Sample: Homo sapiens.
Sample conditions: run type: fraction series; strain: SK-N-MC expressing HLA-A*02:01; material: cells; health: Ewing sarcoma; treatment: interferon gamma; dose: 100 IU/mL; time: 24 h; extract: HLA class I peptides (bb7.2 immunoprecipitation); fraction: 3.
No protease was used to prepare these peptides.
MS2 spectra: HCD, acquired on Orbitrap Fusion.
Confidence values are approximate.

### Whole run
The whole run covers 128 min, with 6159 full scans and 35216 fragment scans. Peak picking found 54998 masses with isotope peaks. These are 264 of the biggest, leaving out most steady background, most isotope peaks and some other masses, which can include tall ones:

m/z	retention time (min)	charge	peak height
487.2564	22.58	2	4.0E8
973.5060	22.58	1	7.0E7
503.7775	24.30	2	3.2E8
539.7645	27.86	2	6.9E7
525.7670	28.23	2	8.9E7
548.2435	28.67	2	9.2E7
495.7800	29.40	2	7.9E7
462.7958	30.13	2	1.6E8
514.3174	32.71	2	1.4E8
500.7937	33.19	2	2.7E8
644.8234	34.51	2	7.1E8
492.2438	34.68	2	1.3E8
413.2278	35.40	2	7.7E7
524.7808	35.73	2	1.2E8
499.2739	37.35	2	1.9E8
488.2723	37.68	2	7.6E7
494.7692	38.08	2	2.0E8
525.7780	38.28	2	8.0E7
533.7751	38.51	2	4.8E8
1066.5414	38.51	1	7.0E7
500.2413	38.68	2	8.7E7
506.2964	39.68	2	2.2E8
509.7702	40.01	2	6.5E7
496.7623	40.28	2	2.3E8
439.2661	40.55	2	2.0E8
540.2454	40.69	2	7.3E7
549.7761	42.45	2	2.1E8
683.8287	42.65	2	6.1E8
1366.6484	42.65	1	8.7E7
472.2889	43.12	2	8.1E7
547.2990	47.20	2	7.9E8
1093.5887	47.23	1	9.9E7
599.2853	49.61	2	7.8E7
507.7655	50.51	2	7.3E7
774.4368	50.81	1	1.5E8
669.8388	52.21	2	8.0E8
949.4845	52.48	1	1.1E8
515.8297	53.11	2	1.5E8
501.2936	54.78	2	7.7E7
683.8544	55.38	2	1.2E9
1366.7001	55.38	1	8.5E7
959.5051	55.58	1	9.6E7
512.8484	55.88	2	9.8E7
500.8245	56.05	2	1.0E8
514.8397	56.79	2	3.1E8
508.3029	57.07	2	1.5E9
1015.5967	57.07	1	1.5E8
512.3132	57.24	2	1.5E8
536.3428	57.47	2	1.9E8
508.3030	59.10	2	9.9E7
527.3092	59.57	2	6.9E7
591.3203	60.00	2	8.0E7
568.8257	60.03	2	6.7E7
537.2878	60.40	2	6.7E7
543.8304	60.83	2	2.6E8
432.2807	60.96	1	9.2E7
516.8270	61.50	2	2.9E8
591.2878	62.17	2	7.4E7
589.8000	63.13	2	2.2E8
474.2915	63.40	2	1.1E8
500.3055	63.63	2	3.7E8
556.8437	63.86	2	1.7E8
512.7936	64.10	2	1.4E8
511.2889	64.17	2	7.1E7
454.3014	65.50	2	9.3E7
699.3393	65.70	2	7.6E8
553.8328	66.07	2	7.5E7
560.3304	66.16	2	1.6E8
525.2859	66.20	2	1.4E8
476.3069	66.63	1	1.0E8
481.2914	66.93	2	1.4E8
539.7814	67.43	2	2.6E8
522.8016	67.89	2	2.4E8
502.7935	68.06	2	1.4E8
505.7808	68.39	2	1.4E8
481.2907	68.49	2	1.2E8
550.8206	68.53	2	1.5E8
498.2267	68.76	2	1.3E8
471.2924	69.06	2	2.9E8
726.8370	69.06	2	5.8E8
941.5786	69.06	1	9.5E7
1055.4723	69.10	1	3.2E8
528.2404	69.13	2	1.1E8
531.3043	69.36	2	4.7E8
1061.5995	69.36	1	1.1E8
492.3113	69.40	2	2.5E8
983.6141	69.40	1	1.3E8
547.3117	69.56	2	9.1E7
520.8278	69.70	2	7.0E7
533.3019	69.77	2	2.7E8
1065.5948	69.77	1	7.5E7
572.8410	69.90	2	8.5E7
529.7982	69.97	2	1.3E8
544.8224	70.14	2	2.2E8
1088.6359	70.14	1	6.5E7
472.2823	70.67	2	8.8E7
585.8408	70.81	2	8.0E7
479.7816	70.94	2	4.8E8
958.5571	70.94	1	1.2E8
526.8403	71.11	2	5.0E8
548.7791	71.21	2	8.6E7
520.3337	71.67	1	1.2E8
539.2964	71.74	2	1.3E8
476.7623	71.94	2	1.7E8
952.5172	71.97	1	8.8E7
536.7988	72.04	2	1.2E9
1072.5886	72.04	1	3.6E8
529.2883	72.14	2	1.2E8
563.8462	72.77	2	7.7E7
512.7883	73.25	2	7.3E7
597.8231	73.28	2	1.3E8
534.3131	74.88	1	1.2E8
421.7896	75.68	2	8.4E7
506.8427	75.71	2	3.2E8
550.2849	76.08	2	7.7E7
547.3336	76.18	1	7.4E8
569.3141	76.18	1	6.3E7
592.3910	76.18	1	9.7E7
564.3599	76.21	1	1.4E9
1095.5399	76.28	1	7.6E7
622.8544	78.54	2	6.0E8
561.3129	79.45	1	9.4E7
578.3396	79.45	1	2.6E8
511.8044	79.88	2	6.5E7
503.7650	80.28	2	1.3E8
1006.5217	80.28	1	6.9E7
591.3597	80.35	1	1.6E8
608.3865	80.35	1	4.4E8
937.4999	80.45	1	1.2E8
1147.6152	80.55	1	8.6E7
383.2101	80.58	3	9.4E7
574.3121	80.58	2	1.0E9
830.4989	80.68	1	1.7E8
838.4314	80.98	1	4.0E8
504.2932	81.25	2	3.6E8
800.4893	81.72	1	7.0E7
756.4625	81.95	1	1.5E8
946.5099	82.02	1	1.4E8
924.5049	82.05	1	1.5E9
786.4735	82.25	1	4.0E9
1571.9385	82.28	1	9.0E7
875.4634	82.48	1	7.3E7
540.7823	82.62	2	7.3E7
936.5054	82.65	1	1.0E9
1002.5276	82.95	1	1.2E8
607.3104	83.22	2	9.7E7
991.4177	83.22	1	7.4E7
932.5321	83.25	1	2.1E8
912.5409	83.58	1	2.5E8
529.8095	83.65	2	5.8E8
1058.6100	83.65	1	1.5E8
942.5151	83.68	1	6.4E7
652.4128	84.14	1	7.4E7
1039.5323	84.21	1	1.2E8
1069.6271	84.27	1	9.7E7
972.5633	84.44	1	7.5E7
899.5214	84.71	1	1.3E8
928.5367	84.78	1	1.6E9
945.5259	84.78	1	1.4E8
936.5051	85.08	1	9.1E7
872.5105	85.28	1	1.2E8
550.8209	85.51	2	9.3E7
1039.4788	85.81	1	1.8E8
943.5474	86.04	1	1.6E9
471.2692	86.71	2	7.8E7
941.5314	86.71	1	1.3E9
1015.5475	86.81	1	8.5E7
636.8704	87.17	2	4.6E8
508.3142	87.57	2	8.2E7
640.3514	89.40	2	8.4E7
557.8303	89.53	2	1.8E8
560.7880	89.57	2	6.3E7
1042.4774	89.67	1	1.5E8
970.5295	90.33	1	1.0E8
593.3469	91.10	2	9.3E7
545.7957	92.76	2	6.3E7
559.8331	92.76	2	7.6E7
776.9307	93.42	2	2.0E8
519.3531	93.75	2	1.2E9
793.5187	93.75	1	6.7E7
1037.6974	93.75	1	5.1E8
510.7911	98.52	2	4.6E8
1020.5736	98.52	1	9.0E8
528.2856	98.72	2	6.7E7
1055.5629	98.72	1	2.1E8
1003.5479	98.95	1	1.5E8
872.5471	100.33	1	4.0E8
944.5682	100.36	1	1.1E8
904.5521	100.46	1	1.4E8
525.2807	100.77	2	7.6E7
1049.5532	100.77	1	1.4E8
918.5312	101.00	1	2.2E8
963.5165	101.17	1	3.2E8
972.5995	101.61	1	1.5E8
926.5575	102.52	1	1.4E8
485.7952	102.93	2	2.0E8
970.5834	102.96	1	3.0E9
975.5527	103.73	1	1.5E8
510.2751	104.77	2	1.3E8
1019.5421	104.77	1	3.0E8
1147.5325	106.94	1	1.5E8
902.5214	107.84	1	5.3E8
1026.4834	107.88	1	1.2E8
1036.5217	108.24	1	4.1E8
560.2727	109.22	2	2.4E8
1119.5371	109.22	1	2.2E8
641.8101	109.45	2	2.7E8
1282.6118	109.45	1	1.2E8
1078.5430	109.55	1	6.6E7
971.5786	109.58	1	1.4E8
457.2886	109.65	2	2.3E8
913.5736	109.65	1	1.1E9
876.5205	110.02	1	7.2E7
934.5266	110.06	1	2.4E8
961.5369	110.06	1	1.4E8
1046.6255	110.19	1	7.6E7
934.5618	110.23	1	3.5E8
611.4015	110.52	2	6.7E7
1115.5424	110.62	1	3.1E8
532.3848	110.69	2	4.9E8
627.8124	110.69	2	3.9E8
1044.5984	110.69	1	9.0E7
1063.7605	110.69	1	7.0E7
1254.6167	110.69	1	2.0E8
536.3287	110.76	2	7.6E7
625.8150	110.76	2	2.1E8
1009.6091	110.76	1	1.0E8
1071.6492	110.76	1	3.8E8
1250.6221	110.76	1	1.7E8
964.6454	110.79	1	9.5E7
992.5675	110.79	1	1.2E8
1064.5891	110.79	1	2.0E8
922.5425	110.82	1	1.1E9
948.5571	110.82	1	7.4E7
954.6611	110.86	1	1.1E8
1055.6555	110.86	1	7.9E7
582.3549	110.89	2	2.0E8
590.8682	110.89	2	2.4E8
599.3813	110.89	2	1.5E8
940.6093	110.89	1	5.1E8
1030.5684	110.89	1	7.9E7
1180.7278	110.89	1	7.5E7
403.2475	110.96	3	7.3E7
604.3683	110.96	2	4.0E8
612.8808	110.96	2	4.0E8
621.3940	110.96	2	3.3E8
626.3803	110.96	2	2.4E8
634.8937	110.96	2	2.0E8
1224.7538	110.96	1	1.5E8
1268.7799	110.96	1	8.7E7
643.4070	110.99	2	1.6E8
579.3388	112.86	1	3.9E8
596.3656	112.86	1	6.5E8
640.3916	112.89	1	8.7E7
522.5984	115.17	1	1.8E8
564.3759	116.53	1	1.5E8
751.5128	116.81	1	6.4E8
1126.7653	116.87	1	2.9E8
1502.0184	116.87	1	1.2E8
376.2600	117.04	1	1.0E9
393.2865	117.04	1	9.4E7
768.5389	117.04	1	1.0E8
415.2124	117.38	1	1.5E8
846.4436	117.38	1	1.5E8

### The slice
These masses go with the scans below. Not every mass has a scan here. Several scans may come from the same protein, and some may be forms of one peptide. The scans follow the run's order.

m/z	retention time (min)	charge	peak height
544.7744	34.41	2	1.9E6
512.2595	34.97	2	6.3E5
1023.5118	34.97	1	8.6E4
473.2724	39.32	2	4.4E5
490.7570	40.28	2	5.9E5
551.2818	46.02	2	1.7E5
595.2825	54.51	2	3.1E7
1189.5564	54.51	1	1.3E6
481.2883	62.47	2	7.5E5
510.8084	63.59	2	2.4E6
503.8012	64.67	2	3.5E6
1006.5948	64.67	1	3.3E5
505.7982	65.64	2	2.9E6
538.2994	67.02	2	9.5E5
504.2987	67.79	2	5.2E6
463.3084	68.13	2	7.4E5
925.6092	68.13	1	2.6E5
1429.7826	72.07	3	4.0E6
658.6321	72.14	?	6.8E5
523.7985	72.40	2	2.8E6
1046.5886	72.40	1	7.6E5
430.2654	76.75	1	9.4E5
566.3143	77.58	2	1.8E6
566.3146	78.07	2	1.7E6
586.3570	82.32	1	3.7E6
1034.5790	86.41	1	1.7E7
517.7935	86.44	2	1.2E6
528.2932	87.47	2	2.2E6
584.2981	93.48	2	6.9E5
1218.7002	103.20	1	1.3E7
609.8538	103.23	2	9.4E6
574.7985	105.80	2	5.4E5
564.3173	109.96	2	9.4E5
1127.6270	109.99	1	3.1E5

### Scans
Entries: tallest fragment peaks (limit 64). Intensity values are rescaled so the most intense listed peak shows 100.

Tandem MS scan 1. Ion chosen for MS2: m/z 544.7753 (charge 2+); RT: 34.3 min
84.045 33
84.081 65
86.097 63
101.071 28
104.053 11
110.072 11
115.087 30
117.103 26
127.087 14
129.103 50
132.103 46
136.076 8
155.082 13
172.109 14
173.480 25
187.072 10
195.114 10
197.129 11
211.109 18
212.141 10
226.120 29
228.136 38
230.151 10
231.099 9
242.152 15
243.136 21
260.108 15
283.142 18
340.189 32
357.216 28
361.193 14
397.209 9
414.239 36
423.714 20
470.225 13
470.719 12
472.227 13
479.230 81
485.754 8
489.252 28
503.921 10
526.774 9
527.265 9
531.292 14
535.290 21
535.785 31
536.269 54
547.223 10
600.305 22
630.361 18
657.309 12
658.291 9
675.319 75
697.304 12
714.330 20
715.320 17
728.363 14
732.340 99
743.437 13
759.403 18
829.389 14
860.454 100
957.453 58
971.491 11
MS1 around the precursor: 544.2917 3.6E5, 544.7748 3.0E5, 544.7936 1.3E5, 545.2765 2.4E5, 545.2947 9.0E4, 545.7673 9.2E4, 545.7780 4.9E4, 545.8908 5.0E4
Assignments: 132.10 y(1) +L, 357.22 y(3) +PQ, 414.24 y(4) +G, 600.31 y(6) +GE, 728.36 y(7) +Q, 230.15 b(2) +KT, 361.19 b(3) +M, 489.25 b(4) +Q, 675.32 b(6) +GE, 732.34 b(7) +G, 829.39 b(8) +P, 957.45 b(9) +Q, 479.23 b(9)++, 242.15 y(2)-H2O, 243.14 y(2)-NH3, 340.19 y(3)-NH3, 397.21 y(4)-NH3, 212.14 b(2)-H2O, 472.23 b(4)-NH3, 657.31 b(6)-H2O, 658.29 b(6)-NH3, 714.33 b(7)-H2O, 715.32 b(7)-NH3, 470.23 b(9)-H2O++, 470.72 b(9)-NH3++, 536.27 precursor-NH3++, 127.09 int. GP-CO, 155.08 int. GP, 187.07 int. GE, 226.12 int. PQ, 260.11 int. MQ, 283.14 int. GPQ, 84.05 Imm-E-H2O, 84.08 Imm-K-NH3, 86.10 Imm-L/I, 101.07 Imm-Q, 104.05 Imm-M
Peptide candidates:
1) KTMQGEGPQL - 0.99
From: Large proline-rich protein BAG6 (BAG6, P46379)
Probable second peptide in the scan: VQTEVNREL, 2+, precursor 544.29. Ions: 228.14 b(2), 531.29 y(4), 630.36 y(5), 759.40 y(6), 860.45 y(7)

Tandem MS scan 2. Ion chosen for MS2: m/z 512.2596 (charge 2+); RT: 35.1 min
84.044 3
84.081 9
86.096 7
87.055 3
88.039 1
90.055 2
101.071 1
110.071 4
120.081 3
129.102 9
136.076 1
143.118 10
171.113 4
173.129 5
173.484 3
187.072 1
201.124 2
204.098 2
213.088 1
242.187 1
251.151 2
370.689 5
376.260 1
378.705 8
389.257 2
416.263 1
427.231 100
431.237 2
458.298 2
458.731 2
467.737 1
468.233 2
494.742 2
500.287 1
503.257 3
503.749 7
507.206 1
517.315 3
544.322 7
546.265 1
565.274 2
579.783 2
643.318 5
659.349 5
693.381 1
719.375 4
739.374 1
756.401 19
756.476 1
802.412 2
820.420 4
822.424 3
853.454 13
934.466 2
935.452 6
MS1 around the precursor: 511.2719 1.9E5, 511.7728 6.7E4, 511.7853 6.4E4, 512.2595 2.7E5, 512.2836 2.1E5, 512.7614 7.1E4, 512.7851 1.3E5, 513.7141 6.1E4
Assignments: 90.06 y(1) +A, 204.10 y(2) +N, 507.21 y(5) +SDT, 242.19 b(2) +KL, 389.26 b(3) +F, 517.32 b(4) +Q, 719.38 b(6) +SD, 820.42 b(7) +T, 934.47 b(8) +N, 467.74 b(8)++, 187.07 y(2)-NH3, 500.29 b(4)-NH3, 802.41 b(7)-H2O, 458.73 b(8)-H2O++, 503.26 precursor-H2O++, 503.75 precursor-NH3++, 84.04 Imm-Q-NH3, 84.08 Imm-K-NH3, 86.10 Imm-L/I, 87.06 Imm-N, 88.04 Imm-D, 101.07 Imm-Q, 120.08 Imm-F
Peptide candidates:
1) KLFQSDTNA - 0.99
From: YEATS domain-containing protein 4 (YEATS4, O95619)

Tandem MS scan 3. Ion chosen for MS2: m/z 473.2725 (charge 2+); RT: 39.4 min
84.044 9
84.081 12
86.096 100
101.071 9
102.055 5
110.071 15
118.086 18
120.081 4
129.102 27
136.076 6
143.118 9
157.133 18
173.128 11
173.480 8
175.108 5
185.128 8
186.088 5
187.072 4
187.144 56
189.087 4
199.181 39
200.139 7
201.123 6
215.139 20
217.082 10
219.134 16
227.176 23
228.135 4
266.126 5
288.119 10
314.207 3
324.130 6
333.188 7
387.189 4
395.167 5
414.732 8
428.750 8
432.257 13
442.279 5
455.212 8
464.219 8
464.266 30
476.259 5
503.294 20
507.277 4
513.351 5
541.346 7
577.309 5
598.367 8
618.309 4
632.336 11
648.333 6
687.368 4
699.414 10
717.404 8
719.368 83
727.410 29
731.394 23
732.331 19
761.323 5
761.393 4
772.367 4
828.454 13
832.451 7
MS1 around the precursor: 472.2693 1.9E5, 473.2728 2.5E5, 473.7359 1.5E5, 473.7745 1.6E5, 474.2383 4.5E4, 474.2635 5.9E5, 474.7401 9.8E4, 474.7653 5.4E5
Assignments: 333.19 y(3) +SRA, 432.26 y(4) +V, 503.29 y(5) +A, 632.34 y(6) +E, 719.37 y(7) +S, 832.45 y(8) +L, 227.18 b(2) +LL, 314.21 b(3) +S, 428.75 b(8)++, 199.18 a(2), 464.27 precursor-H2O++, 288.12 int. SEA, 387.19 int. SEAV, 84.04 Imm-E-H2O, 86.10 Imm-L/I, 102.06 Imm-E
Peptide candidates:
1) LLSEAVSRA - 0.99
From: Large proline-rich protein BAG6 (BAG6, P46379)

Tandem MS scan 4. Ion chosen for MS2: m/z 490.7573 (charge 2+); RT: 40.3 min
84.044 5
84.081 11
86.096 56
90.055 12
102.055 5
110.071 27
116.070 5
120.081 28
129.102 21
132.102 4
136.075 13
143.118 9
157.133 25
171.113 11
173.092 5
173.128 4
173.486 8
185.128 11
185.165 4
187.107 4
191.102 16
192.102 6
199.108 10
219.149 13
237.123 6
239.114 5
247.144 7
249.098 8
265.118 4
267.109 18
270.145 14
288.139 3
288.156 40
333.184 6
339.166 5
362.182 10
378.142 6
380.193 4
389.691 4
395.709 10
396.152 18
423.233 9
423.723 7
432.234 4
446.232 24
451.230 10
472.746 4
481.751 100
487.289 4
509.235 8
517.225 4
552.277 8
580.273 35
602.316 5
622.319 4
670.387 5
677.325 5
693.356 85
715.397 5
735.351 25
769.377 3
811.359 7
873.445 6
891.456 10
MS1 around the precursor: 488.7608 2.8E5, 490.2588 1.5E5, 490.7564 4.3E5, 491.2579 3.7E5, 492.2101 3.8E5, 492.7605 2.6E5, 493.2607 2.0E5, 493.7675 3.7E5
Assignments: 90.06 y(1) +A, 191.10 y(2) +T, 288.16 y(3) +P, 185.13 b(2) +AI, 451.23 b(4) +EH, 580.27 b(5) +E, 693.36 b(6) +L, 395.71 b(7)++ +P, 891.46 b(8) +T, 446.23 b(8)++, 173.09 y(2)-H2O, 270.15 y(3)-H2O, 389.69 y(7)-H2O++, 873.45 b(8)-H2O, 157.13 a(2), 423.23 a(4), 552.28 a(5), 481.75 precursor-H2O++, 171.11 int. PT-CO, 199.11 int. PT, 239.11 int. EH-CO, 249.10 int. EH-H2O, 267.11 int. EH, 362.18 int. IEH-H2O, 378.14 int. EHE-H2O, 380.19 int. IEH, 396.15 int. EHE, 509.24 int. IEHE, 84.04 Imm-E-H2O, 86.10 Imm-L/I, 102.06 Imm-E, 110.07 Imm-H
Peptide candidates:
1) AIEHELPTA - 0.99
From: Protein phosphatase 1 regulatory subunit 21 (PPP1R21, Q6ZMI0)

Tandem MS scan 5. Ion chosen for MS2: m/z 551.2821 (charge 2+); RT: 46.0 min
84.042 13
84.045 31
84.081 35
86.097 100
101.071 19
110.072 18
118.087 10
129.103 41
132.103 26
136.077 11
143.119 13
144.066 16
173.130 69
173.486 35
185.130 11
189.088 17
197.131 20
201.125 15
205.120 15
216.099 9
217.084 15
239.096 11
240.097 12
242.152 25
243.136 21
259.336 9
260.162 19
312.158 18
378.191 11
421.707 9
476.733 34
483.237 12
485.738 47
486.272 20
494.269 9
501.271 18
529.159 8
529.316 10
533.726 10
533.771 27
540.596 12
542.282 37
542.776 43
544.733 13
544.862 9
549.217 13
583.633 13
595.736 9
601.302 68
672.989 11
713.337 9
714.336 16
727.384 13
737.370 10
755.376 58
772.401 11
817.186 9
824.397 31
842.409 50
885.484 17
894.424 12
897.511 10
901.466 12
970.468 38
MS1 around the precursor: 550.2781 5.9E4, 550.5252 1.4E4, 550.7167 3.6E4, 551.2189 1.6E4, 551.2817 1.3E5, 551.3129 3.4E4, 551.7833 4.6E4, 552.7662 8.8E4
Assignments: 132.10 y(1) +L, 260.16 y(2) +Q, 501.27 y(5) +PGS, 772.40 y(7) +RD, 885.48 y(8) +L, 217.08 b(2) +DT, 486.27 b(4) +LR, 601.30 b(5) +D, 755.38 b(7) +PG, 378.19 b(7)++, 842.41 b(8) +S, 421.71 b(8)++, 970.47 b(9) +Q, 485.74 b(9)++, 242.15 y(2)-H2O, 243.14 y(2)-NH3, 312.16 b(3)-H2O, 737.37 b(7)-H2O, 824.40 b(8)-H2O, 476.73 b(9)-H2O++, 189.09 a(2), 727.38 a(7), 542.28 precursor-H2O++, 542.78 precursor-NH3++, 216.10 int. SQ, 84.05 Imm-Q-NH3, 86.10 Imm-L/I, 101.07 Imm-Q
Peptide candidates:
1) DTLRDPGSQL - 0.99
From: Cation-independent mannose-6-phosphate receptor (IGF2R, P11717)

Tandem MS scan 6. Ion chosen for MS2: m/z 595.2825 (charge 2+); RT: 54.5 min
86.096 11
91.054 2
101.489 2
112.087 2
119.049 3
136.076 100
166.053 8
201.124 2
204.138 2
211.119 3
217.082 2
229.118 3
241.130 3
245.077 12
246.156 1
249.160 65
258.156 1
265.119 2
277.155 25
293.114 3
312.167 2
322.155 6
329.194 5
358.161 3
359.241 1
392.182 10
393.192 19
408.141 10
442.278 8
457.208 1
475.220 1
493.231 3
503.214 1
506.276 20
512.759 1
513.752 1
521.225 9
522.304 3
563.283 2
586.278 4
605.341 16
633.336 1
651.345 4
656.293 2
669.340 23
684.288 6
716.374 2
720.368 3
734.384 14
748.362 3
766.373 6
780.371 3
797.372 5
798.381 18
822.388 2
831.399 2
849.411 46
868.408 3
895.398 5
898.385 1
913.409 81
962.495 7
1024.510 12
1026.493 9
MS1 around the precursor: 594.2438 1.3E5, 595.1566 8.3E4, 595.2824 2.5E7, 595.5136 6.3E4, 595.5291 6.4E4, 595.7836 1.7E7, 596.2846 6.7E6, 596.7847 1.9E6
Assignments: 166.05 y(1) +M[+15.9949], 322.16 y(2) +R, 393.19 y(3) +A, 506.28 y(4) +I, 669.34 y(5) +Y, 798.38 y(6) +E, 913.41 y(7) +D, 457.21 y(7)++, 1026.49 y(8) +L, 513.75 y(8)++, 277.16 b(2) +YL, 392.18 b(3) +D, 521.23 b(4) +E, 684.29 b(5) +Y, 797.37 b(6) +I, 868.41 b(7) +A, 1024.51 b(8) +R, 512.76 b(8)++, 258.16 y(2)-CH4SO, 329.19 y(3)-CH4SO, 442.28 y(4)-CH4SO, 605.34 y(5)-CH4SO, 734.38 y(6)-CH4SO, 780.37 y(6)-H2O, 849.41 y(7)-CH4SO, 895.40 y(7)-H2O, 962.50 y(8)-CH4SO, 503.21 b(4)-H2O, 249.16 a(2), 493.23 a(4), 656.29 a(5), 563.28 precursor-CH4SO++, 586.28 precursor-H2O++, 201.12 int. LD-CO, 217.08 int. DE-CO, 229.12 int. LD, 245.08 int. DE, 265.12 int. EY-CO, 293.11 int. EY, 358.16 int. LDE, 408.14 int. DEY, 86.10 Imm-L/I, 112.09 Imm-R-NH3, 136.08 Imm-Y
Peptide candidates:
1) YLDEYIARM[+15.9949] - 0.99
From: Tuberin (TSC2, P49815)

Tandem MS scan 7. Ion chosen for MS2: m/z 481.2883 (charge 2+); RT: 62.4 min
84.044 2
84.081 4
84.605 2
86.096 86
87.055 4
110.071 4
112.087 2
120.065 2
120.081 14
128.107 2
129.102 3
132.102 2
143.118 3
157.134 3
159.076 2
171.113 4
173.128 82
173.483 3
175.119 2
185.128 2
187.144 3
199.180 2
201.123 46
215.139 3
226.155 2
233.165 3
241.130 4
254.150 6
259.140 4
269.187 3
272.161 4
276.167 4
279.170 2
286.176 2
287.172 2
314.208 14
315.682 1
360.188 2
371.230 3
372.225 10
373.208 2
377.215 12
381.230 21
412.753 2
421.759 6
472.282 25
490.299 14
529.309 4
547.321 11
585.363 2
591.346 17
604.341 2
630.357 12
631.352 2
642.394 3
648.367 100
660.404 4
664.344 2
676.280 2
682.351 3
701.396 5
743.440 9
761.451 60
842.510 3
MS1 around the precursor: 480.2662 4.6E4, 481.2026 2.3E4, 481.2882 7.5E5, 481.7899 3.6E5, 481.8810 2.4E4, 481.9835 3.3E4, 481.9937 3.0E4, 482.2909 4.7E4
Assignments: 120.07 y(1) +T, 276.17 y(2) +R, 377.22 y(3) +T, 490.30 y(4) +L, 591.35 y(5) +T, 648.37 y(6) +G, 761.45 y(7) +I, 381.23 y(7)++, 201.12 b(2) +SL, 314.21 b(3) +I, 371.23 b(4) +G, 472.28 b(5) +T, 585.36 b(6) +L, 842.51 b(8) +TR, 421.76 b(8)++, 259.14 y(2)-NH3, 360.19 y(3)-NH3, 287.17 y(5)-H2O++, 630.36 y(6)-H2O, 315.68 y(6)-H2O++, 743.44 y(7)-H2O, 372.23 y(7)-H2O++, 412.75 b(8)-H2O++, 173.13 a(2), 143.12 int. IG-CO, 159.08 int. GT, 171.11 int. IG, 187.14 int. TL-CO, 215.14 int. TL, 254.15 int. IGT-H2O, 272.16 int. IGT, 373.21 int. GTLT, 86.10 Imm-L/I, 112.09 Imm-R-NH3
Peptide candidates:
1) SLIGTLTRT - 0.99
From: Protein phosphatase 1 regulatory subunit 21 (PPP1R21, Q6ZMI0)

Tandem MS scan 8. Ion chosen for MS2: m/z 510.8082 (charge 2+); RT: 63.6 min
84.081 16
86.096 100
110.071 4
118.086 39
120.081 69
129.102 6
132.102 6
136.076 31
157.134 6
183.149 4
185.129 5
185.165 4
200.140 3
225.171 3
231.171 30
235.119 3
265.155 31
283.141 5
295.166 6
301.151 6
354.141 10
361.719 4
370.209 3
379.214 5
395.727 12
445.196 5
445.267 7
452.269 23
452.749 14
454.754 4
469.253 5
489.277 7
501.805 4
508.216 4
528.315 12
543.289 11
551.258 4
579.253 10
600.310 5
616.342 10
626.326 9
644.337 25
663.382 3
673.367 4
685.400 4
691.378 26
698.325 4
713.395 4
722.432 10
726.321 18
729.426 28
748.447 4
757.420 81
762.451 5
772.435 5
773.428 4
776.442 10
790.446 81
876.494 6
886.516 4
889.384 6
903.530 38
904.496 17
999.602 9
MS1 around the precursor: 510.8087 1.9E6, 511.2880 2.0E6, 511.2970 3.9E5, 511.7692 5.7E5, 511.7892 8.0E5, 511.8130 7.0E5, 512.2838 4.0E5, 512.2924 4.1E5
Assignments: 118.09 y(1) +V, 231.17 y(2) +L, 528.32 b(5), 691.38 b(6) +Y, 790.45 b(7) +V, 395.73 b(7)++, 903.53 b(8) +L, 452.27 b(8)++, 673.37 b(6)-H2O, 772.44 b(7)-H2O, 663.38 a(6), 762.45 a(7), 501.81 precursor-H2O++, 283.14 int. VNS-H2O, 301.15 int. VNS, 84.08 Imm-K-NH3, 86.10 Imm-L/I, 136.08 Imm-Y
Peptide candidates:
1) KVNSVYVLV - 0.99
From: Fatty acyl-CoA reductase 1 (FAR1, Q8WVX9)

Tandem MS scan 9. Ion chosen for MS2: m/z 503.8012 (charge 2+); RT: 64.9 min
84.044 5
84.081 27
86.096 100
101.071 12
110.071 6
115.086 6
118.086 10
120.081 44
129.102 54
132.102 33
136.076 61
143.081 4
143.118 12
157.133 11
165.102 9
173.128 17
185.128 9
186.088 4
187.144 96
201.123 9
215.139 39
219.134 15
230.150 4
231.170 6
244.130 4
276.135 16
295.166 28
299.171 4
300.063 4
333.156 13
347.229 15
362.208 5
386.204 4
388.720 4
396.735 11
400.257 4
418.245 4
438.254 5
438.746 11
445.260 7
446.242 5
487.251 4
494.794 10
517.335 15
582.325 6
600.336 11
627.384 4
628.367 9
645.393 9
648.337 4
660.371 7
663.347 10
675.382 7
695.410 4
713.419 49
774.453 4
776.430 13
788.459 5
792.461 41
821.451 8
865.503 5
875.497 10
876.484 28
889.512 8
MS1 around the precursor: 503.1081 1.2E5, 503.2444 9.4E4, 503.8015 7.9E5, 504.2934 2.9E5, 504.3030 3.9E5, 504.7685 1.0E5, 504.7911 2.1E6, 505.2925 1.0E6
Assignments: 118.09 y(1) +V, 219.13 y(2) +T, 347.23 y(3) +K, 517.34 y(5) +GI, 645.39 y(6) +Q, 792.46 y(7) +F, 396.74 y(7)++, 215.14 b(2) +TL, 362.21 b(3) +F, 660.37 b(6) +QGI, 889.51 b(8) +KT, 445.26 b(8)++, 201.12 y(2)-H2O, 627.38 y(6)-H2O, 628.37 y(6)-NH3, 774.45 y(7)-H2O, 187.14 a(2), 494.79 precursor-H2O++, 186.09 int. QG, 230.15 int. KT, 276.14 int. FQ, 299.17 int. QGI, 333.16 int. FQG, 400.26 int. GIKT, 446.24 int. LFQG, 84.04 Imm-Q-NH3, 84.08 Imm-K-NH3, 86.10 Imm-L/I, 101.07 Imm-Q, 120.08 Imm-F
Peptide candidates:
1) TLFQGIKTV - 0.99
From: Ubiquitin carboxyl-terminal hydrolase 33 (USP33, Q8TEY7)

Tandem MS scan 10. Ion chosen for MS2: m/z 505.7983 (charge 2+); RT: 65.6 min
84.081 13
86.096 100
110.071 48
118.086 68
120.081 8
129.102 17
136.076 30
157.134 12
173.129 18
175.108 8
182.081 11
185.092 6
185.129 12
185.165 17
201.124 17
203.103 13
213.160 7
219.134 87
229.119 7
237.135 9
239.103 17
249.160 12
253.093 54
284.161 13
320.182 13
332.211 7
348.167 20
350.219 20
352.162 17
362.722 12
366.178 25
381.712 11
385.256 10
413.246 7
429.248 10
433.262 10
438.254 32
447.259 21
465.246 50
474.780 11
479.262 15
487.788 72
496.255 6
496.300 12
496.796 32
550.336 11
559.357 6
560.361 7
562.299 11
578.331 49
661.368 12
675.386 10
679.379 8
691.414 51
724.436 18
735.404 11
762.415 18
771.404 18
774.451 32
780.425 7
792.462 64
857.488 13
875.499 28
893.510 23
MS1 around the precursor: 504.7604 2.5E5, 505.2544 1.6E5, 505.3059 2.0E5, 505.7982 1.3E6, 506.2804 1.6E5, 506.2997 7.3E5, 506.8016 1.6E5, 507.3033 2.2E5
Assignments: 118.09 y(1) +V, 219.13 y(2) +T, 320.18 y(3) +T, 433.26 y(4) +L, 213.16 b(2) +IV, 350.22 b(3) +H, 465.25 b(4) +D, 578.33 b(5) +L, 691.41 b(6) +L, 792.46 b(7) +T, 893.51 b(8) +T, 447.26 b(8)++, 201.12 y(2)-H2O, 780.43 y(7)-H2O, 332.21 b(3)-H2O, 774.45 b(7)-H2O, 875.50 b(8)-H2O, 438.25 b(8)-H2O++, 185.17 a(2), 550.34 a(5), 496.80 precursor-H2O++, 175.11 int. TT-CO, 185.09 int. TT-H2O, 203.10 int. TT, 229.12 int. DL, 237.14 int. VH, 253.09 int. HD, 352.16 int. VHD, 366.18 int. HDL, 479.26 int. HDLL, 86.10 Imm-L/I, 110.07 Imm-H
Peptide candidates:
1) IVHDLLTTV - 0.99
From: Tuberin (TSC2, P49815)

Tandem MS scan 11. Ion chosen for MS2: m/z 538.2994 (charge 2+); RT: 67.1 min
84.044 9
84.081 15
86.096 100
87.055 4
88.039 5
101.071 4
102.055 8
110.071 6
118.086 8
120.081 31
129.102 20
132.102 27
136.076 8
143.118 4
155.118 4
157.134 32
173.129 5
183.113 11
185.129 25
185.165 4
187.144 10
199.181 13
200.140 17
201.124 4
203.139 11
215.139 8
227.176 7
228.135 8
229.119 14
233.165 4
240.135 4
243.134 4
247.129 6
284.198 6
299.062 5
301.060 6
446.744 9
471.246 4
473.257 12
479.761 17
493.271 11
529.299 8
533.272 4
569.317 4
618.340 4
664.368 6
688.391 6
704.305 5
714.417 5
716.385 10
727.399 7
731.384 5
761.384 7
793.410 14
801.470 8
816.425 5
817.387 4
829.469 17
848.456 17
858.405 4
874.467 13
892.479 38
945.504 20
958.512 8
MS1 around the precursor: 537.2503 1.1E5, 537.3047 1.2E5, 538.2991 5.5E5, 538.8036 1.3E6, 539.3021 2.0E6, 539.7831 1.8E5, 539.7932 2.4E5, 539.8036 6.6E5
Assignments: 118.09 y(1) +V, 247.13 y(2) +E, 848.46 y(7), 228.14 b(2) +NL, 569.32 b(5) +GRQ, 716.39 b(6) +F, 829.47 b(7) +L, 958.51 b(8) +E, 479.76 b(8)++, 229.12 y(2)-H2O, 471.25 b(8)-NH3++, 87.06 a(1), 200.14 a(2), 688.39 a(6), 801.47 a(7), 529.30 precursor-H2O++, 84.04 Imm-E-H2O, 86.10 Imm-L/I, 101.07 Imm-Q, 102.06 Imm-E, 120.08 Imm-F
Peptide candidates:
1) NLGRQFLEV - 0.99
From: Nuclear mitotic apparatus protein 1 (NUMA1, Q14980)
Probable second peptide in the scan: ALVEKGEFAL, 2+, precursor 538.80. Ions: 132.10 y(1), 185.13 b(2), 203.14 y(2), 284.20 b(3), 664.37 y(6), 727.40 b(7), 793.41 y(7), 874.47 b(8), 892.48 y(8), 945.50 b(9)

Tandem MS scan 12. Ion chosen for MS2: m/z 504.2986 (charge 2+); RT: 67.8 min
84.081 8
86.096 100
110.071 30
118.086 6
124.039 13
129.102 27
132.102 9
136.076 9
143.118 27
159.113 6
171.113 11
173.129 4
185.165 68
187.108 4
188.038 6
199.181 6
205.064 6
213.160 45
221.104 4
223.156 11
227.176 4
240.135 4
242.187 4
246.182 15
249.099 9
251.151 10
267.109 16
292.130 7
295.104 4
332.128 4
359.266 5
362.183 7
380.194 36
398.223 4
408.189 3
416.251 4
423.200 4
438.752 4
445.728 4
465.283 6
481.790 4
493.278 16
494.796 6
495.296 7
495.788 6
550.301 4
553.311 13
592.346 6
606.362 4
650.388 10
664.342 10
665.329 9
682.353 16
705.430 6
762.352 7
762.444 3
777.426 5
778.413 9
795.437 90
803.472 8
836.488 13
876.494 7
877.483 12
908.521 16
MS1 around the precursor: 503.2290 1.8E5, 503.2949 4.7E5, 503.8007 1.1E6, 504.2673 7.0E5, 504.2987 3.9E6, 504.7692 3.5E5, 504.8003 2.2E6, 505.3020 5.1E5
Assignments: 132.10 y(1) +L, 416.25 y(4) +IGN, 553.31 y(5) +H, 682.35 y(6) +E, 795.44 y(7) +I, 398.22 y(7)++, 908.52 y(8) +L, 213.16 b(2) +VL, 592.35 b(5) +IEH, 705.43 b(6) +I, 876.49 b(8) +GN, 438.75 b(8)++, 664.34 y(6)-H2O, 665.33 y(6)-NH3, 777.43 y(7)-H2O, 778.41 y(7)-NH3, 185.17 a(2), 495.30 precursor-H2O++, 495.79 precursor-NH3++, 143.12 int. IG-CO, 171.11 int. IG, 199.18 int. LI-CO, 223.16 int. HI-CO, 227.18 int. LI, 249.10 int. EH-H2O, 251.15 int. HI, 267.11 int. EH, 362.18 int. IEH-H2O, 380.19 int. IEH, 493.28 int. LIEH, 86.10 Imm-L/I, 110.07 Imm-H
Peptide candidates:
1) VLIEHIGNL - 0.99
From: Clathrin heavy chain 1 (CLTC, Q00610) (or a close relative)

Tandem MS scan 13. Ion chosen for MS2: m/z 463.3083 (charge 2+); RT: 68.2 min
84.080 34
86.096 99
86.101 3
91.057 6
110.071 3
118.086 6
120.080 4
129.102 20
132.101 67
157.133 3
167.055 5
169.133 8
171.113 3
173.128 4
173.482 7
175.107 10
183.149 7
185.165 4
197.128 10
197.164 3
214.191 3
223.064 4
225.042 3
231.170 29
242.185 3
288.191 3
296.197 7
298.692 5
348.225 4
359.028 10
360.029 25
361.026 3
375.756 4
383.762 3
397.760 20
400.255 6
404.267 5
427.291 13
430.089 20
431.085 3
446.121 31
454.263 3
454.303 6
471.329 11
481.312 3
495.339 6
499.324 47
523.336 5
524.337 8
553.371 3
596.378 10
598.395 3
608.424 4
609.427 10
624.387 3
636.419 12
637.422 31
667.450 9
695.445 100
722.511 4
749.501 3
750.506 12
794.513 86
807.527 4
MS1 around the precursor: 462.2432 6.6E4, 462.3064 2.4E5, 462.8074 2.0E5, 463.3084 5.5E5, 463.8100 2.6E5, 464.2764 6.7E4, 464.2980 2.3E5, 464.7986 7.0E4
Assignments: 132.10 y(1) +I, 231.17 y(2) +V, 427.29 y(4) +PV, 242.19 b(2) +KL, 400.26 b(4) +SA, 499.32 b(5) +V, 596.38 b(6) +P, 298.69 b(6)++, 695.45 b(7) +V, 348.23 b(7)++, 794.51 b(8) +V, 397.76 b(8)++, 481.31 b(5)-H2O, 214.19 a(2), 471.33 a(5), 667.45 a(7), 454.30 precursor-H2O++, 169.13 int. VP-CO, 171.11 int. AV, 197.13 int. VP, 296.20 int. VPV, 84.08 Imm-K-NH3, 86.10 Imm-L/I
Peptide candidates:
1) KLSAVPVVI - 0.99
From: Protein patched homolog 1 (PTCH1, Q13635)

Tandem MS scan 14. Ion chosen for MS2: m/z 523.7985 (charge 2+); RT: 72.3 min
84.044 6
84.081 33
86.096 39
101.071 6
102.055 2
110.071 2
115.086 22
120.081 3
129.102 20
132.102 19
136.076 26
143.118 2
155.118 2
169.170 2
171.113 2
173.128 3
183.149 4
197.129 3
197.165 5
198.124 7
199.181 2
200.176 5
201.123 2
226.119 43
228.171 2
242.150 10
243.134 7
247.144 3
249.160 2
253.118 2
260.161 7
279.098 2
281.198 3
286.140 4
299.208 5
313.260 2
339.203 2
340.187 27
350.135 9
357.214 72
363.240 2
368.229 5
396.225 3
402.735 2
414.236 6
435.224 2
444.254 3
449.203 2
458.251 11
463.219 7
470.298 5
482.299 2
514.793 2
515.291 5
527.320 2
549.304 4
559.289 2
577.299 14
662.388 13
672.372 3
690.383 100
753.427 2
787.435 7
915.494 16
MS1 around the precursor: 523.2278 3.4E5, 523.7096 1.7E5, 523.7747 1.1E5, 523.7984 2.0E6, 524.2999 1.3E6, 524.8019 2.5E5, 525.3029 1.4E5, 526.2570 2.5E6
Assignments: 132.10 y(1) +L, 260.16 y(2) +Q, 357.21 y(3) +P, 470.30 y(4) +I, 228.17 b(2) +KV, 299.21 b(3) +A, 414.24 b(4) +D, 577.30 b(5) +Y, 690.38 b(6) +I, 787.44 b(7) +P, 915.49 b(8) +Q, 458.25 b(8)++, 242.15 y(2)-H2O, 243.13 y(2)-NH3, 339.20 y(3)-H2O, 340.19 y(3)-NH3, 281.20 b(3)-H2O, 396.23 b(4)-H2O, 559.29 b(5)-H2O, 672.37 b(6)-H2O, 200.18 a(2), 549.30 a(5), 662.39 a(6), 514.79 precursor-H2O++, 143.12 int. VA-CO, 171.11 int. VA, 198.12 int. PQ-CO, 226.12 int. PQ, 279.10 int. DY, 286.14 int. VAD, 350.14 int. ADY, 449.20 int. VADY, 463.22 int. ADYI, 84.04 Imm-Q-NH3, 84.08 Imm-K-NH3, 86.10 Imm-L/I, 101.07 Imm-Q, 136.08 Imm-Y
Peptide candidates:
1) KVADYIPQL - 0.99
From: Glutaminase kidney isoform, mitochondrial (GLS, O94925)

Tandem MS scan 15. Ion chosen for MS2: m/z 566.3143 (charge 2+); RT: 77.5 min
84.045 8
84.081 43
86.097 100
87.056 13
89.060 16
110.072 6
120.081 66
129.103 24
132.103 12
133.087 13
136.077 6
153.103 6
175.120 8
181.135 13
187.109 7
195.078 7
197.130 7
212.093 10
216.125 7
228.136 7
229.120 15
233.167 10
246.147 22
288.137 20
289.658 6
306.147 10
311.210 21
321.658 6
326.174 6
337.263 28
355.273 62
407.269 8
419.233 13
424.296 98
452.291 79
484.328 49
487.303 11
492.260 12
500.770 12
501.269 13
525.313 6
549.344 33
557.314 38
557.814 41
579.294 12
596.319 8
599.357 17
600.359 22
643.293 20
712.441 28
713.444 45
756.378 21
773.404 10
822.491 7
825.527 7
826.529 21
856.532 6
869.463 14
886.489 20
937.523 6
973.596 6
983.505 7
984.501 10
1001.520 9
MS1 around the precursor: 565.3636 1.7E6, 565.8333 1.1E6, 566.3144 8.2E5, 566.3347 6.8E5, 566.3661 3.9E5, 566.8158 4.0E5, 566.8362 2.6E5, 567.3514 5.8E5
Assignments: 132.10 y(1) +L, 246.15 y(2) +N, 856.53 y(7), 773.40 b(6), 886.49 b(7) +L, 500.77 b(8)++ +N, 228.14 y(2)-H2O, 229.12 y(2)-NH3, 596.32 b(5)-CH4SO, 643.29 b(5)-NH3, 321.66 b(5)-H2O++, 756.38 b(6)-NH3, 822.49 b(7)-CH4SO, 869.46 b(7)-NH3, 983.51 b(8)-NH3, 492.26 b(8)-NH3++, 557.31 precursor-H2O++, 84.05 Imm-Q-NH3, 86.10 Imm-L/I, 87.06 Imm-N, 501.27 b(8)++ isotope, 557.81 precursor-H2O++ isotope
Peptide candidates:
1) QM[+15.9949]IRDLLNL - 0.99
From: Tubulin monoglutamylase TTLL4 (TTLL4, Q14679)

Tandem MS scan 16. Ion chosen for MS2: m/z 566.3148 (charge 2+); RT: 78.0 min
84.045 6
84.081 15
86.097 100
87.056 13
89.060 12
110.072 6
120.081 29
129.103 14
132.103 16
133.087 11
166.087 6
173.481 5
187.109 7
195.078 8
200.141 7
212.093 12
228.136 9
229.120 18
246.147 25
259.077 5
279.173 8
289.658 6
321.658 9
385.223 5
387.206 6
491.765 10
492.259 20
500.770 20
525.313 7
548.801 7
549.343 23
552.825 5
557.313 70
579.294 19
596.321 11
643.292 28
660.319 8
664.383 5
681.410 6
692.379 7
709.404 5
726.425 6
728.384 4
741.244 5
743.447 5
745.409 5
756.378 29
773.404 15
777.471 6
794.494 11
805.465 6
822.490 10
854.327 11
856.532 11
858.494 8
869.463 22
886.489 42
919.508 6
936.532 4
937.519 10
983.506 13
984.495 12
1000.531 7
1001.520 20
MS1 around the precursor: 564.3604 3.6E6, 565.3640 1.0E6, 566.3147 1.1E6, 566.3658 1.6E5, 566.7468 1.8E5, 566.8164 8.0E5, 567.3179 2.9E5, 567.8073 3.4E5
Same precursor as scan 15 and at about the same time. Shared peaks include that scan's b(6), b(7), b(8)++, y(1), y(2) and y(7).
Assignments: 132.10 y(1) +L, 246.15 y(2) +N, 743.45 y(6), 856.53 y(7) +I, 660.32 b(5), 773.40 b(6) +L, 387.21 b(6)++, 886.49 b(7) +L, 1000.53 b(8) +N, 500.77 b(8)++, 228.14 y(2)-H2O, 229.12 y(2)-NH3, 726.43 y(6)-NH3, 259.08 b(2)-NH3, 596.32 b(5)-CH4SO, 643.29 b(5)-NH3, 321.66 b(5)-H2O++, 709.40 b(6)-CH4SO, 756.38 b(6)-NH3, 822.49 b(7)-CH4SO, 869.46 b(7)-NH3, 936.53 b(8)-CH4SO, 983.51 b(8)-NH3, 491.77 b(8)-H2O++, 492.26 b(8)-NH3++, 745.41 a(6), 858.49 a(7), 557.31 precursor-H2O++, 385.22 int. IRD, 84.05 Imm-Q-NH3, 86.10 Imm-L/I, 87.06 Imm-N
Peptide candidates:
1) QM[+15.9949]IRDLLNL - 0.99
From: Tubulin monoglutamylase TTLL4 (TTLL4, Q14679)

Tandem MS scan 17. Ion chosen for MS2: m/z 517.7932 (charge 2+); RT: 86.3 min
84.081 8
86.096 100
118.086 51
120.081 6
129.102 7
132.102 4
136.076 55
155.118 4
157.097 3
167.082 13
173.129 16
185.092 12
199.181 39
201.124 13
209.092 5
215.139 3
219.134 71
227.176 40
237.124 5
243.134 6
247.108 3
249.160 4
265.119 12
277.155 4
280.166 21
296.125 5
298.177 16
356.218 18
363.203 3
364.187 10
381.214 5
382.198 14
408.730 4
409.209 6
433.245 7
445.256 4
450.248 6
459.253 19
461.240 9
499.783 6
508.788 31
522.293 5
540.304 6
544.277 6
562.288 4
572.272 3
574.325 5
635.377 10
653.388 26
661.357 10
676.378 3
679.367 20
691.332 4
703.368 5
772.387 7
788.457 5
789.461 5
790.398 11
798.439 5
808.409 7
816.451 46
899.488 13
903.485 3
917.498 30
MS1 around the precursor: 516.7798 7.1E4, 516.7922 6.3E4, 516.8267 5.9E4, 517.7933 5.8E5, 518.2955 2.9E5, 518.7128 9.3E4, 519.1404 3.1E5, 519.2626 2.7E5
Assignments: 118.09 y(1) +V, 219.13 y(2) +T, 382.20 y(3) +Y, 679.37 y(6) +PSL, 808.41 y(7) +E, 227.18 b(2) +IL, 356.22 b(3) +E, 540.30 b(5) +PS, 653.39 b(6) +L, 816.45 b(7) +Y, 917.50 b(8) +T, 201.12 y(2)-H2O, 364.19 y(3)-H2O, 661.36 y(6)-H2O, 790.40 y(7)-H2O, 903.49 y(8)-H2O, 522.29 b(5)-H2O, 635.38 b(6)-H2O, 798.44 b(7)-H2O, 899.49 b(8)-H2O, 199.18 a(2), 788.46 a(7), 508.79 precursor-H2O++, 157.10 int. PS-CO, 167.08 int. PS-H2O, 185.09 int. PS, 215.14 int. LE-CO, 237.12 int. YT-CO, 243.13 int. LE, 247.11 int. YT-H2O, 249.16 int. LY-CO, 265.12 int. YT, 277.16 int. LY, 280.17 int. PSL-H2O, 298.18 int. PSL, 461.24 int. PSLY, 562.29 int. PSLYT, 86.10 Imm-L/I, 136.08 Imm-Y, 789.46 a(7) isotope
Peptide candidates:
1) ILEPSLYTV - 0.99
From: Coatomer subunit zeta-1 (COPZ1, P61923)

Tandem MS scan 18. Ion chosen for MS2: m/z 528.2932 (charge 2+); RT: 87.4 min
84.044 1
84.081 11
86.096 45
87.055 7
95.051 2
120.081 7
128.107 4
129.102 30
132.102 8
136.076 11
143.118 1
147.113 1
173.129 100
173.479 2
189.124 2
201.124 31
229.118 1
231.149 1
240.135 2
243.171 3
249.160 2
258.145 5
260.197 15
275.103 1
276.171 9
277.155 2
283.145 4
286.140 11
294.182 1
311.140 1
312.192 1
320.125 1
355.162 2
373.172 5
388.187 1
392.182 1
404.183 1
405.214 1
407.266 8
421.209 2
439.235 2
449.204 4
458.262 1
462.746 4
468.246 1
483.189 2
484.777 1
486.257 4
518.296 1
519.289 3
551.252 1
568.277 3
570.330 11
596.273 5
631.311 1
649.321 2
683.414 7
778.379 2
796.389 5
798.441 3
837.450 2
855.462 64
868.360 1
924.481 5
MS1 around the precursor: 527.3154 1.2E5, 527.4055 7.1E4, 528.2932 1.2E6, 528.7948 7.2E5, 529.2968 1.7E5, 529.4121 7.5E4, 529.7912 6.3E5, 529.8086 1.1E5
Assignments: 132.10 y(1) +L, 260.20 y(2) +K, 407.27 y(3) +F, 570.33 y(4) +Y, 683.41 y(5) +I, 798.44 y(6) +D, 855.46 y(7) +G, 484.78 y(8)++ +L, 201.12 b(2) +SL, 258.15 b(3) +G, 373.17 b(4) +D, 486.26 b(5) +I, 649.32 b(6) +Y, 796.39 b(7) +F, 924.48 b(8) +K, 462.75 b(8)++, 243.17 y(2)-NH3, 277.16 y(4)-NH3++, 837.45 y(7)-H2O, 240.14 b(3)-H2O, 355.16 b(4)-H2O, 468.25 b(5)-H2O, 631.31 b(6)-H2O, 778.38 b(7)-H2O, 173.13 a(2), 458.26 a(5), 519.29 precursor-H2O++, 229.12 int. DI, 276.17 int. FK, 283.15 int. YF-CO, 286.14 int. LGD, 311.14 int. YF, 392.18 int. DIY, 439.24 int. YFK, 449.20 int. GDIY, 84.08 Imm-K-NH3, 86.10 Imm-L/I, 120.08 Imm-F, 136.08 Imm-Y
Peptide candidates:
1) SLGDIYFKL - 0.99
From: Cation-independent mannose-6-phosphate receptor (IGF2R, P11717)

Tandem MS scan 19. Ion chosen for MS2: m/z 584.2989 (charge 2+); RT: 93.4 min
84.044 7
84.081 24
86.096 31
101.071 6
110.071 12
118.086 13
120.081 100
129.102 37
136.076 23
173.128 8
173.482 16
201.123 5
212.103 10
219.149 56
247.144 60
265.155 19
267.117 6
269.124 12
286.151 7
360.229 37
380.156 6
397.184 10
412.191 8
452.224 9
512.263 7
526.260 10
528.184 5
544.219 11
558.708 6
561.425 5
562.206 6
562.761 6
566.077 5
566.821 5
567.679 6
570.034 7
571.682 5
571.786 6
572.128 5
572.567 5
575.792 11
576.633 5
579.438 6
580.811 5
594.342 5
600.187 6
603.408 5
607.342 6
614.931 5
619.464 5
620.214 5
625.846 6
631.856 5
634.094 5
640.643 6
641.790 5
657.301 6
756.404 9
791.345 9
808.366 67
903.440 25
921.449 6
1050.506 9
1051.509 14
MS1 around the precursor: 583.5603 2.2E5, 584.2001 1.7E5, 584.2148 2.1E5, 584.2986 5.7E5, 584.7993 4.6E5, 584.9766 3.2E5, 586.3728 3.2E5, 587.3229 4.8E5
Assignments: 118.09 y(1) +V, 265.16 y(2) +F, 412.19 y(3) +M[+15.9949], 808.37 y(7), 921.45 y(8) +L, 247.14 b(2) +FV, 360.23 b(3) +L, 756.40 b(7), 903.44 b(8) +M[+15.9949], 1050.51 b(9) +F, 791.35 y(7)-NH3, 219.15 a(2), 212.10 int. PN, 269.12 int. PNG, 397.18 int. PNGQ, 544.22 int. PNGQM[+15.9949], 84.04 Imm-Q-NH3, 86.10 Imm-L/I, 101.07 Imm-Q, 120.08 Imm-F
Peptide candidates:
1) FVLPNGQM[+15.9949]FV - 0.99
From: Metalloendopeptidase OMA1, mitochondrial (OMA1, Q96E52)

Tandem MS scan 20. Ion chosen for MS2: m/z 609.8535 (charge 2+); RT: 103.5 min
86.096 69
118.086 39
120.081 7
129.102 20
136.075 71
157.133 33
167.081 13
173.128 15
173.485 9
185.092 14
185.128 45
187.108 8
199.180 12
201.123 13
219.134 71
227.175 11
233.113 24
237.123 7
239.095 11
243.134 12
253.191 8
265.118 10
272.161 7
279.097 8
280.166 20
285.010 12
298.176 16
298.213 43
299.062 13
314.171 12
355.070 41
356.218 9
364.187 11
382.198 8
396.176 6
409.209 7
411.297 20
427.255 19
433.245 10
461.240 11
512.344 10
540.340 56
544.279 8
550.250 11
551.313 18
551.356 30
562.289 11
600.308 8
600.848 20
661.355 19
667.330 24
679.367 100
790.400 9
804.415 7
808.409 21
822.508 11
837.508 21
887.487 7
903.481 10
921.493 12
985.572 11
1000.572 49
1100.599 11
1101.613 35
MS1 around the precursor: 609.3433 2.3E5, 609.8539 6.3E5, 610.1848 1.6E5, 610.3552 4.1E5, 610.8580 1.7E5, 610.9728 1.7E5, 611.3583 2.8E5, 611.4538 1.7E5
Relative to scan 17, the neutral mass is about 184.12 Da heavier. The peaks in common include that scan's y(1), y(2), y(3), y(6) and y(7). Moved by the same mass: that scan's b(2) to 411.30 (b(4) here), b(3) to 540.34 (b(5) here), b(6) to 837.51 (b(8) here), b(7) to 1000.57 (b(9) here), b(8) to 1101.61 (b(10) here).
Assignments: 118.09 y(1) +V, 219.13 y(2) +T, 382.20 y(3) +Y, 679.37 y(6) +PSL, 808.41 y(7) +E, 921.49 y(8) +L, 185.13 b(2) +AL, 298.21 b(3) +I, 411.30 b(4) +L, 540.34 b(5) +E, 837.51 b(8) +PSL, 1000.57 b(9) +Y, 1101.61 b(10) +T, 201.12 y(2)-H2O, 364.19 y(3)-H2O, 661.36 y(6)-H2O, 790.40 y(7)-H2O, 903.48 y(8)-H2O, 157.13 a(2), 512.34 a(5), 600.85 precursor-H2O++, 167.08 int. PS-H2O, 185.09 int. PS, 199.18 int. LI-CO, 227.18 int. LI, 237.12 int. YT-CO, 243.13 int. LE, 265.12 int. YT, 280.17 int. PSL-H2O, 298.18 int. PSL, 356.22 int. ILE, 461.24 int. PSLY, 562.29 int. PSLYT, 86.10 Imm-L/I, 136.08 Imm-Y
Peptide candidates:
1) ALILEPSLYTV - 0.99
From: Coatomer subunit zeta-1 (COPZ1, P61923)

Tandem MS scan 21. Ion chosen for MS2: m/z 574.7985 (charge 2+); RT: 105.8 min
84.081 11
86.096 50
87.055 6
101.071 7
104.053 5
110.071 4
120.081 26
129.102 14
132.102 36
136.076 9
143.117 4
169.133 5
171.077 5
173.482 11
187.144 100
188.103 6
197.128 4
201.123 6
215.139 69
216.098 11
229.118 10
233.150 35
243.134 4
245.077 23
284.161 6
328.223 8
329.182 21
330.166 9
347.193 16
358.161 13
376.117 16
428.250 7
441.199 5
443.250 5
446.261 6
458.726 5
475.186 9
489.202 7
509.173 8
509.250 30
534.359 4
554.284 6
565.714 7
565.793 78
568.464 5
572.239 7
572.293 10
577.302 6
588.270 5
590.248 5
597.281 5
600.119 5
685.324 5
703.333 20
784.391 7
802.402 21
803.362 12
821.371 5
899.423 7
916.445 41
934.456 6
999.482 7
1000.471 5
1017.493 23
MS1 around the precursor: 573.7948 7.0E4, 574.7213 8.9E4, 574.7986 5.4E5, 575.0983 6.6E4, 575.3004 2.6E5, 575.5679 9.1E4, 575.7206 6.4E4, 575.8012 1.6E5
Assignments: 132.10 y(1) +I, 233.15 y(2) +T, 347.19 y(3) +N, 446.26 y(4) +V, 577.30 y(5) +M, 821.37 y(7) +DE, 934.46 y(8) +I, 215.14 b(2) +TL, 328.22 b(3) +I, 443.25 b(4) +D, 572.29 b(5) +E, 703.33 b(6) +M, 802.40 b(7) +V, 916.45 b(8) +N, 1017.49 b(9) +T, 329.18 y(3)-H2O, 330.17 y(3)-NH3, 428.25 y(4)-H2O, 803.36 y(7)-H2O, 197.13 b(2)-H2O, 554.28 b(5)-H2O, 685.32 b(6)-H2O, 784.39 b(7)-H2O, 899.42 b(8)-NH3, 999.48 b(9)-H2O, 1000.47 b(9)-NH3, 187.14 a(2), 565.79 precursor-H2O++, 188.10 int. NT-CO, 201.12 int. ID-CO, 216.10 int. NT, 229.12 int. ID, 245.08 int. DE, 358.16 int. IDE, 376.12 int. DEM, 475.19 int. DEMV, 489.20 int. IDEM, 86.10 Imm-L/I, 87.06 Imm-N, 104.05 Imm-M
Peptide candidates:
1) TLIDEMVNTI - 0.99
From: 2'-5'-oligoadenylate synthase 2 (OAS2, P29728)

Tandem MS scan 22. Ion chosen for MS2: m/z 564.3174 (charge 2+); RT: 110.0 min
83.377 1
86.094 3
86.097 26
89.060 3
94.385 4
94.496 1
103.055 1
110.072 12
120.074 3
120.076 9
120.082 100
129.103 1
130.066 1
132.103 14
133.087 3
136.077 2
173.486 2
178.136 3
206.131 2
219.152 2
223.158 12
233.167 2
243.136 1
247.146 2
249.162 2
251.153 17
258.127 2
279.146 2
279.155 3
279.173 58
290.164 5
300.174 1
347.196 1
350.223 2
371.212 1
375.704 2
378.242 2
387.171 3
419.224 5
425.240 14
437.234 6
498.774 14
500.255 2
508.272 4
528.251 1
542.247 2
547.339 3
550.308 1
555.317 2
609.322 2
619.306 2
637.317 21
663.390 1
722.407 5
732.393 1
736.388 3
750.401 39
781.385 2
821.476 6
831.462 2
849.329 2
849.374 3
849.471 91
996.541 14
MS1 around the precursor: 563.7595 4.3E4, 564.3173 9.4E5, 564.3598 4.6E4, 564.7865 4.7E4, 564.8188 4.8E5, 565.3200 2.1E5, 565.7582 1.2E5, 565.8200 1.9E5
Assignments: 132.10 y(1) +L, 279.17 y(2) +F, 378.24 y(3) +V, 251.15 b(2) +HL, 437.23 b(3) +W, 508.27 b(4) +A, 637.32 b(5) +E, 750.40 b(6) +L, 375.70 b(6)++, 849.47 b(7) +V, 425.24 b(7)++, 996.54 b(8) +F, 498.77 b(8)++, 419.22 b(3)-H2O, 619.31 b(5)-H2O, 732.39 b(6)-H2O, 831.46 b(7)-H2O, 223.16 a(2), 609.32 a(5), 722.41 a(6), 821.48 a(7), 555.32 precursor-H2O++, 219.15 int. VF-CO, 243.14 int. EL, 247.15 int. VF, 258.13 int. WA, 300.17 int. LW, 371.21 int. LWA, 387.17 int. WAE, 500.26 int. LWAE, 86.10 Imm-L/I, 110.07 Imm-H, 120.08 Imm-F
Peptide candidates:
1) HLWAELVFL - 0.99
From: Clathrin heavy chain 1 (CLTC, Q00610) (or a close relative)

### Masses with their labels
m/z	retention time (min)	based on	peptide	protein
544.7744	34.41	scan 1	KTMQGEGPQL	BAG6
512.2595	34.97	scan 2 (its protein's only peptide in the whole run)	KLFQSDTNA	YEATS4 (rests on one peptide)
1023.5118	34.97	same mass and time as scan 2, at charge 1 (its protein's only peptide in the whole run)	KLFQSDTNA	YEATS4 (rests on one peptide)
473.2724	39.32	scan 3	LLSEAVSRA	BAG6
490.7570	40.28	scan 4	AIEHELPTA	PPP1R21
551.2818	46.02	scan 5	DTLRDPGSQL	IGF2R
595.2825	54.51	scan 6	YLDEYIARM[+15.9949]	TSC2
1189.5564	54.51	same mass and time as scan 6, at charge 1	YLDEYIARM[+15.9949]	TSC2
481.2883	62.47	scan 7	SLIGTLTRT	PPP1R21
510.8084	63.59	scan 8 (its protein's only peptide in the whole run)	KVNSVYVLV	FAR1 (rests on one peptide)
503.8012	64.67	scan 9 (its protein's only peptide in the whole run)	TLFQGIKTV	USP33 (rests on one peptide)
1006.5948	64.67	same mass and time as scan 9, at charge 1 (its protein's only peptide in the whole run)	TLFQGIKTV	USP33 (rests on one peptide)
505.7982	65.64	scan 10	IVHDLLTTV	TSC2
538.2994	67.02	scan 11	NLGRQFLEV	NUMA1
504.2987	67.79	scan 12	VLIEHIGNL	CLTC (or a close relative)
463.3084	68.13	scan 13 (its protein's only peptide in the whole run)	KLSAVPVVI	PTCH1 (rests on one peptide)
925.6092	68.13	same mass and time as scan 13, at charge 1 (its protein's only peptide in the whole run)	KLSAVPVVI	PTCH1 (rests on one peptide)
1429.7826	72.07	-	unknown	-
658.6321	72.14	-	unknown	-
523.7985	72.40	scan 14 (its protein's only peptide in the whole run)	KVADYIPQL	GLS (rests on one peptide)
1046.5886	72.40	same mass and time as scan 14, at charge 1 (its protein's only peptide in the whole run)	KVADYIPQL	GLS (rests on one peptide)
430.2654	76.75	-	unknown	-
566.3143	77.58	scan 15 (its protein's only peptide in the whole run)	QM[+15.9949]IRDLLNL	TTLL4 (rests on one peptide)
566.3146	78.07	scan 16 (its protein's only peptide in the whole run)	QM[+15.9949]IRDLLNL	TTLL4 (rests on one peptide)
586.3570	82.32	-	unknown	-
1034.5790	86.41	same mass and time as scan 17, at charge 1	ILEPSLYTV	COPZ1
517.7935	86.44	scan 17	ILEPSLYTV	COPZ1
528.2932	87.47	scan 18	SLGDIYFKL	IGF2R
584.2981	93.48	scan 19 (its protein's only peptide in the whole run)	FVLPNGQM[+15.9949]FV	OMA1 (rests on one peptide)
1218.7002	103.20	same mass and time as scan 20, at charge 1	ALILEPSLYTV	COPZ1
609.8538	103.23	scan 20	ALILEPSLYTV	COPZ1
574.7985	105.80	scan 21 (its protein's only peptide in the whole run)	TLIDEMVNTI	OAS2 (rests on one peptide)
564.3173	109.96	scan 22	HLWAELVFL	CLTC (or a close relative)
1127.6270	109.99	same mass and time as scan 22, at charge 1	HLWAELVFL	CLTC (or a close relative)

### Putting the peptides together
- Scans 1 and 3: 2 peptides of Large proline-rich protein BAG6 (BAG6, P46379). These scans cover residues 1052-1070 of its 1132 residues.
- Scans 4 and 7: 2 peptides of Protein phosphatase 1 regulatory subunit 21 (PPP1R21, Q6ZMI0). These scans cover residues 450-458 and 644-652 of its 780 residues.
- Scans 5 and 18: 2 peptides of Cation-independent mannose-6-phosphate receptor (IGF2R, P11717). These scans cover residues 216-225 and 2149-2157 of its 2491 residues.
- Scans 6 and 10: 2 peptides of Tuberin (TSC2, P49815). These scans cover residues 190-198 and 383-391 of its 1807 residues.
- Scans 12 and 22: 2 peptides of Clathrin heavy chain 1 (CLTC, Q00610). These scans cover residues 1084-1092 and 1356-1364 of its 1675 residues. Each could also come from a close relative.
- Scans 17 and 20: 2 peptides of Coatomer subunit zeta-1 (COPZ1, P61923). These scans cover residues 3-13 of its 177 residues.